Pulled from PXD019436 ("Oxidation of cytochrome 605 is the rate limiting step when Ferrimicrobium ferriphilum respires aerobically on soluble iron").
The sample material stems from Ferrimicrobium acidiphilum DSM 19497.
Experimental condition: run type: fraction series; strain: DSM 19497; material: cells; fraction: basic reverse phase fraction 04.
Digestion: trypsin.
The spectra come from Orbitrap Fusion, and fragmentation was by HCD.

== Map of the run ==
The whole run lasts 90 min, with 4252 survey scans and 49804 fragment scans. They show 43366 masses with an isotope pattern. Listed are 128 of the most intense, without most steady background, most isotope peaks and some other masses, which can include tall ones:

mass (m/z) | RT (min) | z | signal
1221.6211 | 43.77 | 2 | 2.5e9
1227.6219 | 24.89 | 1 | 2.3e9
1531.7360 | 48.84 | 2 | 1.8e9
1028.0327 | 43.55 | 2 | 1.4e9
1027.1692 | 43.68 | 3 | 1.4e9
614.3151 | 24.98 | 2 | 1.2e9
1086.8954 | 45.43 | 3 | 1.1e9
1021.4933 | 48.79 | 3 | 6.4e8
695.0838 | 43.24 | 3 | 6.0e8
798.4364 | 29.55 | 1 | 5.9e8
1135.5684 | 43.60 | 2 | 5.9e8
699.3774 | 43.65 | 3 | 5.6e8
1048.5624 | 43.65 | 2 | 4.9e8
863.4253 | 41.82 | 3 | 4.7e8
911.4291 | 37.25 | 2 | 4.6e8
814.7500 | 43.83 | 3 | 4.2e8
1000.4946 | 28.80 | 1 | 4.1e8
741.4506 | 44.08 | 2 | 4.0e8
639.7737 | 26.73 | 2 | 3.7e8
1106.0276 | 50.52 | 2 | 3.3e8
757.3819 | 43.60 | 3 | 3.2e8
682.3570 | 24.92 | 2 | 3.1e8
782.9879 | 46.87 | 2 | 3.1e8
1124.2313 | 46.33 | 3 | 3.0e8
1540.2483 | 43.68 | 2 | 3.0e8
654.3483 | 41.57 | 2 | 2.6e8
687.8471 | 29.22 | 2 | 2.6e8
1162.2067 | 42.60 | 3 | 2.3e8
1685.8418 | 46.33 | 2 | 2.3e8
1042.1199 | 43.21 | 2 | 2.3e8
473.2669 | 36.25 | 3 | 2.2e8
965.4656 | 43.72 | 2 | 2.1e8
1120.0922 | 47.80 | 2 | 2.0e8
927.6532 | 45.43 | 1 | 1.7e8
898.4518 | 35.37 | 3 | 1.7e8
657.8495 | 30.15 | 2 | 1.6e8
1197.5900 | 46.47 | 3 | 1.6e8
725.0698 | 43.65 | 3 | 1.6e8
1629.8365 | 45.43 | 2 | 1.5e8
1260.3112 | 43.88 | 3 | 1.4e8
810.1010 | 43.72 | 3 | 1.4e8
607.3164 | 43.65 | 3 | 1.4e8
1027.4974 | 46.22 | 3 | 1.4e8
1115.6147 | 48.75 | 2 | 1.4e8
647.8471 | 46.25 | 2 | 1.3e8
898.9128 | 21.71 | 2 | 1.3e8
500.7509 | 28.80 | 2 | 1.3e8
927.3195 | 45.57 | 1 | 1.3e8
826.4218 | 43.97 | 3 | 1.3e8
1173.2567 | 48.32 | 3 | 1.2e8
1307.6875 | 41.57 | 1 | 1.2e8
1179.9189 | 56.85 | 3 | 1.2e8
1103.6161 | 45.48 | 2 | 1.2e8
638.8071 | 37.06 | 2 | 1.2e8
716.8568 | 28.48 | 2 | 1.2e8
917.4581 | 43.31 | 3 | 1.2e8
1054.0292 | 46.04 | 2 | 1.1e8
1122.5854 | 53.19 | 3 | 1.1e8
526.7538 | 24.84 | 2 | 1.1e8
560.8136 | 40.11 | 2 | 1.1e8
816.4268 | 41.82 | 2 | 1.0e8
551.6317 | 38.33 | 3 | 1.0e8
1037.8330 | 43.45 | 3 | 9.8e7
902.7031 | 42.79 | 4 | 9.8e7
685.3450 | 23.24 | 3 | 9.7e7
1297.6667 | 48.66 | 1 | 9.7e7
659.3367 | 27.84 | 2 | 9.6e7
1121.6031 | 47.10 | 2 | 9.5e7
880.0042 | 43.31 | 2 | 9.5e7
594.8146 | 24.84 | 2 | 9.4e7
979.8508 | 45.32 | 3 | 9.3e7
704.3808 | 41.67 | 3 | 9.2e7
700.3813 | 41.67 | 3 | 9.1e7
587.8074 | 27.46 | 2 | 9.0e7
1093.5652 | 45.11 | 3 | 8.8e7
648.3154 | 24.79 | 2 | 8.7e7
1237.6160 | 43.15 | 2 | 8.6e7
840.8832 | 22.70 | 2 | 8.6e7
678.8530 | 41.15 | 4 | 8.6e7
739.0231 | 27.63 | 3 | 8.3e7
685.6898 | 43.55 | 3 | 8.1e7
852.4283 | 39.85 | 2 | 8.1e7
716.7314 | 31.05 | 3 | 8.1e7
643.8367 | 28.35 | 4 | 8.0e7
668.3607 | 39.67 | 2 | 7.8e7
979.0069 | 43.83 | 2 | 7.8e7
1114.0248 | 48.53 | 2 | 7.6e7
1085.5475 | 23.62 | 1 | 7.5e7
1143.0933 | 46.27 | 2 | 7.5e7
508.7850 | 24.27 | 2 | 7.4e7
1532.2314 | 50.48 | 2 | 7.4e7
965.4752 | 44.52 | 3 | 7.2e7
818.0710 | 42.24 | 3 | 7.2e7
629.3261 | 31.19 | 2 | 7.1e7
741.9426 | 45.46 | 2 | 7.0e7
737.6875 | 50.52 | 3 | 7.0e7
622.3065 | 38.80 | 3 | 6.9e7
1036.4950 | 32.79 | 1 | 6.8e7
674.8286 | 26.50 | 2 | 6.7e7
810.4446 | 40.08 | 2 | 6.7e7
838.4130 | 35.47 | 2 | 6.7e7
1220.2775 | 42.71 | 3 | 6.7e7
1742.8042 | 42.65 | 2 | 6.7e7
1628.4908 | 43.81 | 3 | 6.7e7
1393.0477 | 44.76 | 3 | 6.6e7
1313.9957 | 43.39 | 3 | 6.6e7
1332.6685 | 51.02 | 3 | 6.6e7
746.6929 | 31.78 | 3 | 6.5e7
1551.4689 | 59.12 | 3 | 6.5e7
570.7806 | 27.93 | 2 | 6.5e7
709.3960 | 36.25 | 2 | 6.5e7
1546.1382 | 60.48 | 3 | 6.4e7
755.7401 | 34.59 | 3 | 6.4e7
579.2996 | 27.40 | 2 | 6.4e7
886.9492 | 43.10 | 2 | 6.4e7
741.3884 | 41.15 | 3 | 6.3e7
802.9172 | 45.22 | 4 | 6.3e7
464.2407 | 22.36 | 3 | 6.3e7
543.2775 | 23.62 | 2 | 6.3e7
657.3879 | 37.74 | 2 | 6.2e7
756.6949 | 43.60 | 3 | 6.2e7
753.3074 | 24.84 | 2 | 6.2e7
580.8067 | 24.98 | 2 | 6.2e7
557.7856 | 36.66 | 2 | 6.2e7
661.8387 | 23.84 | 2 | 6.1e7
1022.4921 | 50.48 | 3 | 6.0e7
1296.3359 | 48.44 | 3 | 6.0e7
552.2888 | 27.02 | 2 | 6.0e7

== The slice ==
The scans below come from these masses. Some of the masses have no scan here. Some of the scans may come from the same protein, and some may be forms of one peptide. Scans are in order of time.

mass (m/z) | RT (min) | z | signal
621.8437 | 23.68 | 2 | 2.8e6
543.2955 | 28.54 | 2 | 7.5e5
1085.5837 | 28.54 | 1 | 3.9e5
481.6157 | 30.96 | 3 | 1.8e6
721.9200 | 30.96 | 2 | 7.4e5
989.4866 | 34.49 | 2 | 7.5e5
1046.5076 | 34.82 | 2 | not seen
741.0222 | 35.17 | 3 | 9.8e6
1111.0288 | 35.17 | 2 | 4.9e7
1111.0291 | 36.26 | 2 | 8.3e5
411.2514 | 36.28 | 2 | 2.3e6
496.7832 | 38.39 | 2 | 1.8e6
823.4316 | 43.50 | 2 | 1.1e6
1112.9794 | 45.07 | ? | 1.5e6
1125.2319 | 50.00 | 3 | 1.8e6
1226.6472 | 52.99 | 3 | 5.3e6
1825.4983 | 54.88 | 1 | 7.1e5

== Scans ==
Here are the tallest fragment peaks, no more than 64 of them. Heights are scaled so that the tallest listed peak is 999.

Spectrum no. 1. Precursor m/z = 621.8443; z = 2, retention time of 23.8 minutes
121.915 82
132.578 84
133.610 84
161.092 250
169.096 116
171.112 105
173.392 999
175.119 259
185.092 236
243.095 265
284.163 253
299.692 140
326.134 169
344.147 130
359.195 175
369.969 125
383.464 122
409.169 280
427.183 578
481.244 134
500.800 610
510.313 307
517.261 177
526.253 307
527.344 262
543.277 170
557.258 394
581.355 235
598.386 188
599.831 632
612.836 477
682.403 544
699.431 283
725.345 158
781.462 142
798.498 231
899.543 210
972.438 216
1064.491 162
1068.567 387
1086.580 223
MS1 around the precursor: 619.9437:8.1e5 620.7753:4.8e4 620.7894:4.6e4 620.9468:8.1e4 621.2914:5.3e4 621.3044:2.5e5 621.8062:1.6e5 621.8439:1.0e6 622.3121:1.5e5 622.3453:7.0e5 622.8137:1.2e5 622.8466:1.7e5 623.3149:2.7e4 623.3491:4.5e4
Peak labels: AP internal 169.096; y1 175.119; b2 243.095; y5^2 299.692; b3-H2O 326.134; b3 344.147; b4-H2O 427.183; y9^2 500.800; y4-NH3 510.313; b5-H2O 526.253; y4 527.344; y5-NH3 581.355; y5 598.386; parent-H2O^2 612.836; y6-NH3 682.403; y6 699.431; y7-NH3 781.462; y7 798.498; y8 899.543; b10 1068.567
Assignment: [Acetyl]-AETTVTAPVRR, probability 99%
Source protein: cytochrome-c oxidase (ctaE, A0A0D8FWS5)

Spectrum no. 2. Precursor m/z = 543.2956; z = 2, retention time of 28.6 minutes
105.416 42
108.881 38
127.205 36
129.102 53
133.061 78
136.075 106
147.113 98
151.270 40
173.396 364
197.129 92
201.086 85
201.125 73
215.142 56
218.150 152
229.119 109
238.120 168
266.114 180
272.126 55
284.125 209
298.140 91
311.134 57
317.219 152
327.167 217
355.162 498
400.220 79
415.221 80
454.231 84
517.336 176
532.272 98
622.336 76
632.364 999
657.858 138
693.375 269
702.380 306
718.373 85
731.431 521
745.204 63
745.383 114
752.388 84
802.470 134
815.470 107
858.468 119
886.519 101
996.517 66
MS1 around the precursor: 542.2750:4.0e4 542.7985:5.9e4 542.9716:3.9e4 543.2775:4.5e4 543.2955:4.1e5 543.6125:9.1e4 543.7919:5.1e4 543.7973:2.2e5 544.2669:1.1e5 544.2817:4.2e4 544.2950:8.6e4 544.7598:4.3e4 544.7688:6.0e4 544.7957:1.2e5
Peak labels: y1-H2O 129.102; y1 147.113; y2-NH3 201.125; y2 218.150; b3-H2O 266.114; b3 284.125; y3 317.219; a4 327.167; b4 355.162; VDTV internal 415.221; b5 454.231; y5 517.336; y6 632.364; y7 731.431; y8 802.470
Assignment: [Gln->pyro-Glu]-QTAAVDTVVAK, probability 99%
Source protein: Uncharacterized protein (FEAC_17130, A0A0D8FTN6)

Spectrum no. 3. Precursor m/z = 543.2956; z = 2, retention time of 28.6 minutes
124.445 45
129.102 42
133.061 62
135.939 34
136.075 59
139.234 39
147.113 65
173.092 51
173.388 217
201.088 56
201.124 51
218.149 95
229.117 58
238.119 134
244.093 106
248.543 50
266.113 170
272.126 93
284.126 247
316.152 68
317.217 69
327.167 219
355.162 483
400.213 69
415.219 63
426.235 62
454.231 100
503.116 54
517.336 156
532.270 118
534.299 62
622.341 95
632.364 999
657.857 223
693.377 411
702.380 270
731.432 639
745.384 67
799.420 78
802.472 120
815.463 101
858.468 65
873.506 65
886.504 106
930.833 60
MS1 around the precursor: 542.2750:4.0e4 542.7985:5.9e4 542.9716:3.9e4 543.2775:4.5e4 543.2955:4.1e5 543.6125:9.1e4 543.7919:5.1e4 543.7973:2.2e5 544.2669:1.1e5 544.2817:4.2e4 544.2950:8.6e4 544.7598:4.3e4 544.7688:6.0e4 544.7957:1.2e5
The same precursor as scan 2 and at about the same time. Shared peaks include that scan's b5, y1, y2, y3, y5, y6, y7 and y8.
Peak labels: y1-H2O 129.102; y1 147.113; TA internal 173.092; y2-NH3 201.124; y2 218.149; b3-H2O 266.113; b3 284.126; VDT internal 316.152; y3 317.217; a4 327.167; b4 355.162; VDTV internal 415.219; a5 426.235; b5 454.231; y5 517.336; y6 632.364; y7 731.432; y8 802.472; y9 873.506
Assignment: [Gln->pyro-Glu]-QTAAVDTVVAK, probability 99%
Source protein: Uncharacterized protein (FEAC_17130, A0A0D8FTN6)

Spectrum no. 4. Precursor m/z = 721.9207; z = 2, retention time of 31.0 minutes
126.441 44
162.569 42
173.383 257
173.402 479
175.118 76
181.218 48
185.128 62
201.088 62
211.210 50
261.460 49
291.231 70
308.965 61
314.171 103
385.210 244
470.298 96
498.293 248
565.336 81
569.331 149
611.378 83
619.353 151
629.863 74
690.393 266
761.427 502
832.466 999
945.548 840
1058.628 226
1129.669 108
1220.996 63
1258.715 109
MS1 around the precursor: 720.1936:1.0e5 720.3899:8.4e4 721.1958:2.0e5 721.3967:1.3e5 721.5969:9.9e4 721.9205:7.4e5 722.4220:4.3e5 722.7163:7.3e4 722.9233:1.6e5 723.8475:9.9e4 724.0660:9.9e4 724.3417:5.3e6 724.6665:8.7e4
Peak labels: y1 175.118; b2 185.128; AE internal 201.088; b3 314.171; b4 385.210; a5 470.298; b5 498.293; y11^2 565.336; b6 611.378; y5 619.353; y12^2 629.863; y6 690.393; y7 761.427; y8 832.466; y9 945.548; y10 1058.628; y11 1129.669; y12 1258.715
Assignment: LAEALLAAATNTKR, probability 99%
Source protein: Recombination protein RecR (recR, A0A0D8FTF8)

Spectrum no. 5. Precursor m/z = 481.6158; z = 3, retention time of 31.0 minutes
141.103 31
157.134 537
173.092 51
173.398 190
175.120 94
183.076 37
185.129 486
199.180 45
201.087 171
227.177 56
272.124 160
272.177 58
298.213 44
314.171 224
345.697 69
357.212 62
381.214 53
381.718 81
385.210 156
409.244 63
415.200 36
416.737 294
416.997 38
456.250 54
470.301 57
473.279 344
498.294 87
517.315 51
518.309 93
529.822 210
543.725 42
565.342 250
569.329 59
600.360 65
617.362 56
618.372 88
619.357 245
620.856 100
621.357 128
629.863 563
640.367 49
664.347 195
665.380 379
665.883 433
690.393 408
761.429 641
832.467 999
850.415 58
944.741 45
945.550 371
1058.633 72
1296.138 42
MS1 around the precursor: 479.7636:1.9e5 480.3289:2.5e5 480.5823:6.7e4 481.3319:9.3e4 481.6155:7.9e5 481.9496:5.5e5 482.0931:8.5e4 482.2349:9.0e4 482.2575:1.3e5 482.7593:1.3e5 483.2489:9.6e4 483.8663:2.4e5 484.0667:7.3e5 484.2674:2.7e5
Same neutral mass as scan 4, in a different charge state and at about the same time. Shared peaks include scan 4's y5, y6, y7, y8, y9, y10, y11^2 and y12^2.
Peak labels: a2 157.134; AT internal 173.092; y1 175.120; AE-H2O internal 183.076; b2 185.129; LL-CO internal 199.180; AE internal 201.087; LL internal 227.177; AEA internal 272.124; ALL internal 298.213; b3 314.171; y6^2 345.697; a4 357.212; y7^2 381.214; b4 385.210; y8^2 416.737; a5 470.301; y9^2 473.279; b5 498.294; y4 518.309; y10^2 529.822; y11^2 565.342; y5 619.357; y12-H2O^2 620.856; y12-H2O^2+i 621.357; y12^2 629.863; y13^2 665.380; y13^2+i 665.883; y6 690.393; y7 761.429; y8 832.467; y9 945.550; y10 1058.633
Assignment: LAEALLAAATNTKR, probability 99%
Source protein: Recombination protein RecR (recR, A0A0D8FTF8)

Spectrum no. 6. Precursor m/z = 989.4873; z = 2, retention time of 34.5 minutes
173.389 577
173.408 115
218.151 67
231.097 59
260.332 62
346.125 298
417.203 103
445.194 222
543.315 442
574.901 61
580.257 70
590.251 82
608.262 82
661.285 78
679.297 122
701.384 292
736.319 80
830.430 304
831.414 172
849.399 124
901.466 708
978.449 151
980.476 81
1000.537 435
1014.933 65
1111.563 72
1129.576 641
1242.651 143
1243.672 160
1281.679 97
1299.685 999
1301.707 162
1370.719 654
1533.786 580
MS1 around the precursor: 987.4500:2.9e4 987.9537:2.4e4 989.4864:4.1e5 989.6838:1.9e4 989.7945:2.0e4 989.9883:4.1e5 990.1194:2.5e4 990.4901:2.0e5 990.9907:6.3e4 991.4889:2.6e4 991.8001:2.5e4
Peak labels: y2 218.151; b2 231.097; b3 346.125; a4 417.203; b4 445.194; y5 543.315; b5-H2O 590.251; b5 608.262; b6-H2O 661.285; b6 679.297; y7 701.384; b7 736.319; y8 830.430; b8 849.399; y9 901.466; b9 978.449; parent-H2O^2 980.476; y10 1000.537; y11-H2O 1111.563; y11 1129.576; y12 1242.651; y13-H2O 1281.679; y13 1299.685; y14 1370.719; y15 1533.786
Assignment: TEDVYAGLEVAEGTPEVAK, probability 99%
Source protein: Isocitrate dehydrogenase [NADP] (icd2, A0A0D8FUQ2)

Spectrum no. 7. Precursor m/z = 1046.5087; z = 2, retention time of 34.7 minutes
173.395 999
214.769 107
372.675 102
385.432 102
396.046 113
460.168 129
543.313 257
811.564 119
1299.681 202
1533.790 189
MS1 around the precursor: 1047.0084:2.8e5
Relative to scan 6, this peptide measures about 114.04 Da heavier. Shared peaks include scan 6's y5, y13 and y15. Moved by the same mass: that scan's b3 to 460.168 (b4 here).
Peak labels: b4 460.168; y5 543.313; y13 1299.681; y15 1533.790
Assignment: NTEDVYAGLEVAEGTPEVAK, probability 60%; else none of these, probability 40%
Source protein: Isocitrate dehydrogenase [NADP] (icd2, A0A0D8FUQ2), if the peptide is right

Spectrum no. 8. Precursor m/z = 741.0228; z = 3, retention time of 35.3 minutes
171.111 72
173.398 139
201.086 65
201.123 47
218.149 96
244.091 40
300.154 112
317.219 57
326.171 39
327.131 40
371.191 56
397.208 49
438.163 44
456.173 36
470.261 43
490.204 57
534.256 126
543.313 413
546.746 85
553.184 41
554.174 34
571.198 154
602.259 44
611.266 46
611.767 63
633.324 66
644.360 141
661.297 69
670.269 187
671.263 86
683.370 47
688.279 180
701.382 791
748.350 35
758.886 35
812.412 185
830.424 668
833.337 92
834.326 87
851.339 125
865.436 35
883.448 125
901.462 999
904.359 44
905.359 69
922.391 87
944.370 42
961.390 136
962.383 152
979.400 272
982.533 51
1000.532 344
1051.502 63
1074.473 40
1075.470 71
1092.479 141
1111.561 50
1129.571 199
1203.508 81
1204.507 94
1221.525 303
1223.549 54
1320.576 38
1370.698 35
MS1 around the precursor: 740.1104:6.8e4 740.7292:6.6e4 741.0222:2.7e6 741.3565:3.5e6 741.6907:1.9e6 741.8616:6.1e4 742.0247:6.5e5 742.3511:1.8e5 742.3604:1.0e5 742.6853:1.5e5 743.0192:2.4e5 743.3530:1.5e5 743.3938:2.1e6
Compared with scan 6, this peptide measures about 243.09 Da heavier. Shared peaks include that scan's y2, y5, y7, y8, y9, y10, y11 and y14. Moved by the same mass: that scan's b4 to 688.279 (b6 here), b5 to 851.339 (b7 here), b7 to 979.400 (b9 here), b8 to 1092.479 (b10 here), b9 to 1221.525 (b11 here).
Peak labels: GL internal 171.111; AE internal 201.086; y2-NH3 201.123; y2 218.149; b2 244.091; GLE internal 300.154; y3 317.219; PEV internal 326.171; b3-H2O 327.131; AGLE internal 371.191; PEVA internal 397.208; b4-H2O 456.173; y5 543.313; b5-H2O 571.198; y6 644.360; b6-H2O 670.269; y7-H2O 683.370; b6 688.279; y7 701.382; y15-NH3^2 758.886; y8-H2O 812.412; y8 830.424; b7-H2O 833.337; b7 851.339; y17-H2O^2 865.436; y9-H2O 883.448; y9 901.462; b8-H2O 904.359; b8-NH3 905.359; b9-H2O 961.390; b9-NH3 962.383; b9 979.400; y10 1000.532; b10-H2O 1074.473; b10-NH3 1075.470; b10 1092.479; y11-H2O 1111.561; y11 1129.571; b11-H2O 1203.508; b11-NH3 1204.507; b11 1221.525; y14 1370.698
Assignment: ENTEDVYAGLEVAEGTPEVAK, probability 99%
Source protein: Isocitrate dehydrogenase [NADP] (icd2, A0A0D8FUQ2)

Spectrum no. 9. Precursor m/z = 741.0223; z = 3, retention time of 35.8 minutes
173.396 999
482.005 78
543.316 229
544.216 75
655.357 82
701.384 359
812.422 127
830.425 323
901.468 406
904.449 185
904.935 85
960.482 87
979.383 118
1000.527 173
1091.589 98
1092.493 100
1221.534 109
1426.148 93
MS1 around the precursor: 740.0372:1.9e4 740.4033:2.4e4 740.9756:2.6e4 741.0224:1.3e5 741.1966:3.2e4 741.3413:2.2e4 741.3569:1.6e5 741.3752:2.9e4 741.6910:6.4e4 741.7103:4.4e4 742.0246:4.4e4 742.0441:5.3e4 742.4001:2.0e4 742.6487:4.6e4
Same precursor as scan 8. The peaks in common include that scan's b9, b10, b11, y5, y7, y8, y9 and y10.
Peak labels: y5 543.316; y7 701.384; y8-H2O 812.422; y8 830.425; y9 901.468; b9 979.383; y10 1000.527; b10 1092.493; b11 1221.534
Assignment: ENTEDVYAGLEVAEGTPEVAK, probability 90%
Source protein: Isocitrate dehydrogenase [NADP] (icd2, A0A0D8FUQ2)

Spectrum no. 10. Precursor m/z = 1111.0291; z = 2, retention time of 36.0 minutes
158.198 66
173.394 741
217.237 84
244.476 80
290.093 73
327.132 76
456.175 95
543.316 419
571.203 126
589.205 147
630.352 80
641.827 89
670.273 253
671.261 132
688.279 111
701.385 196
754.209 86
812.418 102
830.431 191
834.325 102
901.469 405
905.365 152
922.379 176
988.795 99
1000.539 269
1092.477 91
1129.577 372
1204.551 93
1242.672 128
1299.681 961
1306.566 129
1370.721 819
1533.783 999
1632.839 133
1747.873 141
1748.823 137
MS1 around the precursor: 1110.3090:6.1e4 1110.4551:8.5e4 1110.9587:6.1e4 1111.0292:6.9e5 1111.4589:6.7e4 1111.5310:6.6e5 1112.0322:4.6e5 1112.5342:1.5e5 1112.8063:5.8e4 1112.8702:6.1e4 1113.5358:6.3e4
Same neutral mass as scan 9, at another charge and at about the same time. Shared peaks include scan 9's b10, y5, y7, y8, y9 and y10.
Peak labels: b3-H2O 327.132; b4-H2O 456.175; y5 543.316; b5-H2O 571.203; b5 589.205; y13-NH3^2 641.827; b6-H2O 670.273; b6-NH3 671.261; b6 688.279; y7 701.385; y8-H2O 812.418; y8 830.431; b7-NH3 834.325; y9 901.469; b8-NH3 905.365; b8 922.379; y10 1000.539; b10 1092.477; y11 1129.577; y12 1242.672; y13 1299.681; y14 1370.721; y15 1533.783; y16 1632.839; y17 1747.873
Assignment: ENTEDVYAGLEVAEGTPEVAK, probability 99%
Source protein: Isocitrate dehydrogenase [NADP] (icd2, A0A0D8FUQ2)

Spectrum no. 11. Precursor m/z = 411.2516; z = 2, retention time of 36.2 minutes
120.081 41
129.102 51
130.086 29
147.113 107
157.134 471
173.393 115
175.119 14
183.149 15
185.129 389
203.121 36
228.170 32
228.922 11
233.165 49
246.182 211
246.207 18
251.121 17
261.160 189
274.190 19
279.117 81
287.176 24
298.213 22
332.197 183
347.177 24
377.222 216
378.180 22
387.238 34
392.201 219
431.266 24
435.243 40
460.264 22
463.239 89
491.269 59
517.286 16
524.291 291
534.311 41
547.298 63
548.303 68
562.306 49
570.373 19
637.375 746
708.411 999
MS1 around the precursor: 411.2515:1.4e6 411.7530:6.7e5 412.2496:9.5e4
Peak labels: imm F 120.081; y1-H2O 129.102; y1-NH3 130.086; y1 147.113; a2 157.134; b2 185.129; y2-H2O 228.170; LF-CO internal 233.165; y2 246.182; FM-CO internal 251.121; LF internal 261.160; FM internal 279.117; b3 298.213; ALF internal 332.197; y3 377.222; LFM internal 392.201; ALFM internal 463.239; LFMV internal 491.269; y4 524.291; y5 637.375; y6 708.411
Assignment: IALFMVK, probability 99%
Source protein: Recombination protein RecR (recR, A0A0D8FTF8)

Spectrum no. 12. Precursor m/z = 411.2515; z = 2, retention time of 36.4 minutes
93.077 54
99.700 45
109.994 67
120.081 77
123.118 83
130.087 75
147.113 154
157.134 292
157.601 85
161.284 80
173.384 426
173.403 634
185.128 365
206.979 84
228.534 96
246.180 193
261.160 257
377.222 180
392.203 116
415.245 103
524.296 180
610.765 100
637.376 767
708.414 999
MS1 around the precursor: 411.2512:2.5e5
The same precursor as scan 11 and at about the same time. Shared peaks include that scan's b2, y1, y2, y3, y4, y5 and y6.
Peak labels: imm F 120.081; y1-NH3 130.087; y1 147.113; a2 157.134; b2 185.128; y2 246.180; LF internal 261.160; y3 377.222; LFM internal 392.203; y4 524.296; y5 637.376; y6 708.414
Assignment: IALFMVK, probability 99%
Source protein: Recombination protein RecR (recR, A0A0D8FTF8)

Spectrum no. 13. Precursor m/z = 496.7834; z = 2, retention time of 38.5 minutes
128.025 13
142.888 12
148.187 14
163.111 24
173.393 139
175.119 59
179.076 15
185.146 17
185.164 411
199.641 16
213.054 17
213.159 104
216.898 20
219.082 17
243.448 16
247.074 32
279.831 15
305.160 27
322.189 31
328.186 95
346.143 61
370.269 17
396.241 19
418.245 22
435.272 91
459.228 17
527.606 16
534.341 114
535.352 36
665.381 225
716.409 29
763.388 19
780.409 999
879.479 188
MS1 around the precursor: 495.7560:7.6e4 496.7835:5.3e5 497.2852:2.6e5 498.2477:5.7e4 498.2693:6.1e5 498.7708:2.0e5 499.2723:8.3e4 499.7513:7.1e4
Peak labels: y1 175.119; a2 185.164; b2 213.159; DM-CO internal 219.082; DM internal 247.074; y2-NH3 305.160; y2 322.189; b3 328.186; VDM internal 346.143; y3-NH3 418.245; y3 435.272; b4 459.228; y4 534.341; y5 665.381; y6-NH3 763.388; y6 780.409; y7 879.479
Assignment: LVDMVIFR, probability 99%
Source protein: Isocitrate dehydrogenase [NADP] (icd2, A0A0D8FUQ2)

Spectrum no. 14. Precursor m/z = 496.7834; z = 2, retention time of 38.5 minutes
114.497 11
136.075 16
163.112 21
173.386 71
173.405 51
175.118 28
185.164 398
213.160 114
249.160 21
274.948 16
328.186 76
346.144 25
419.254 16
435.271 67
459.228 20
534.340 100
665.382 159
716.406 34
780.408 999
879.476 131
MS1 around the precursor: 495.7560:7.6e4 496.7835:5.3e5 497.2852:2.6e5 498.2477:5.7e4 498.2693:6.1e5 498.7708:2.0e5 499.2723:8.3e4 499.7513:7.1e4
Same precursor as scan 13 and at about the same time. Recurring here: scan 13's b3, b4, y1, y3, y4, y5, y6 and y7.
Peak labels: y1 175.118; a2 185.164; b2 213.160; b3 328.186; VDM internal 346.144; y3 435.271; b4 459.228; y4 534.340; y5 665.382; y6 780.408; y7 879.476
Assignment: LVDMVIFR, probability 99%
Source protein: Isocitrate dehydrogenase [NADP] (icd2, A0A0D8FUQ2)

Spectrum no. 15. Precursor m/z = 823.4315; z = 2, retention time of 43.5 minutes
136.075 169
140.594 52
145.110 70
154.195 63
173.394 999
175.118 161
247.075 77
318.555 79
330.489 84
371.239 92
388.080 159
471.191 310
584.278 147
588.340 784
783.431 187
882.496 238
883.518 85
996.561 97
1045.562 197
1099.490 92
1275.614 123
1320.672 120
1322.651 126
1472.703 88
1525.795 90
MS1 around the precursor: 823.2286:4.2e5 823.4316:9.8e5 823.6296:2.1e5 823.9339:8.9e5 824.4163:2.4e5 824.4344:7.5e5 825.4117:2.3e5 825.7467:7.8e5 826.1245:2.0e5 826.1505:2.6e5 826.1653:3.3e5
Peak labels: imm Y 136.075; y1 175.118; MD internal 247.075; y3 371.239; b4 471.191; b5 584.278; y9^2 588.340; y6-NH3 783.431; y7-NH3 882.496; y8-NH3 1045.562; b10 1275.614
Assignment: [Gln->pyro-Glu]-QIMDLYVC[Carbamidomethyl]LRPVR, probability 90%
Source protein: Isocitrate dehydrogenase [NADP] (icd2, A0A0D8FUQ2)

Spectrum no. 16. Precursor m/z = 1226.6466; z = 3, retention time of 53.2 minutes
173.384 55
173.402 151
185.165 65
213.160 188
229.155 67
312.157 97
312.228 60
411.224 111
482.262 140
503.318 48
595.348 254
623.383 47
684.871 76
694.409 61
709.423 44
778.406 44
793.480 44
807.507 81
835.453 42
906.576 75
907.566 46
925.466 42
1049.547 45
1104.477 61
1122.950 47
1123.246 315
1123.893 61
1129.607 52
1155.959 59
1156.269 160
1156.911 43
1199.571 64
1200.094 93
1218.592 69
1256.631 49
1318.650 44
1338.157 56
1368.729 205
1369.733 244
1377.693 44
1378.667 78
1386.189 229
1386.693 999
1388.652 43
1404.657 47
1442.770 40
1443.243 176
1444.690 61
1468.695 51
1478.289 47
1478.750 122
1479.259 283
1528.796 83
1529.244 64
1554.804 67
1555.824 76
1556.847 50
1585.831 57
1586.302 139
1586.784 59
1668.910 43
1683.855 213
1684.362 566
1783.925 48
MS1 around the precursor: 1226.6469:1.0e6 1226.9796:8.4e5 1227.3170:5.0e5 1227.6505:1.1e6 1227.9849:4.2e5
Peak labels: no assignments
Assignment: not identified

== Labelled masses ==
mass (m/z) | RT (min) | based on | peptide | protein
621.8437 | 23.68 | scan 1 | [Acetyl]-AETTVTAPVRR | ctaE
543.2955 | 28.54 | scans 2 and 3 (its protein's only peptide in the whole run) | [Gln->pyro-Glu]-QTAAVDTVVAK | Uncharacterized protein (A0A0D8FTN6) (rests on one peptide)
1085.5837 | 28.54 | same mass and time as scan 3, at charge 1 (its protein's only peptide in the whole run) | [Gln->pyro-Glu]-QTAAVDTVVAK | Uncharacterized protein (A0A0D8FTN6) (rests on one peptide)
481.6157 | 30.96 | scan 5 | LAEALLAAATNTKR | recR
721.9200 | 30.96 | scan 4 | LAEALLAAATNTKR | recR
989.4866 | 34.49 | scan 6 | TEDVYAGLEVAEGTPEVAK | icd2
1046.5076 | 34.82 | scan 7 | NTEDVYAGLEVAEGTPEVAK (uncertain) | icd2, if the peptide is right
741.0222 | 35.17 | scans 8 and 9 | ENTEDVYAGLEVAEGTPEVAK | icd2
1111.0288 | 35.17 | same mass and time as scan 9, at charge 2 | ENTEDVYAGLEVAEGTPEVAK | icd2
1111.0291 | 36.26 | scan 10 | ENTEDVYAGLEVAEGTPEVAK | icd2
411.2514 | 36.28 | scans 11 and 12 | IALFMVK | recR
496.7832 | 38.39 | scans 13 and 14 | LVDMVIFR | icd2
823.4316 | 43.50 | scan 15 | [Gln->pyro-Glu]-QIMDLYVC[Carbamidomethyl]LRPVR | icd2
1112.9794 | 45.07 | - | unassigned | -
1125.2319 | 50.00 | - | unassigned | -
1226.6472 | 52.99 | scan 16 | unassigned | -
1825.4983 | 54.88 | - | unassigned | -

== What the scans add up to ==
- Scans 4, 5, 11 and 12: 2 peptides of Recombination protein RecR (recR, A0A0D8FTF8). These scans cover residues 27-33 and 42-55 of its 197 residues.
- Scans 6, 8, 9, 10, 13, 14 and 15: 4 peptides of Isocitrate dehydrogenase [NADP] (icd2, A0A0D8FUQ2). These scans cover residues 107-119 and 133-161 of its 398 residues. Scan 7 may belong here too.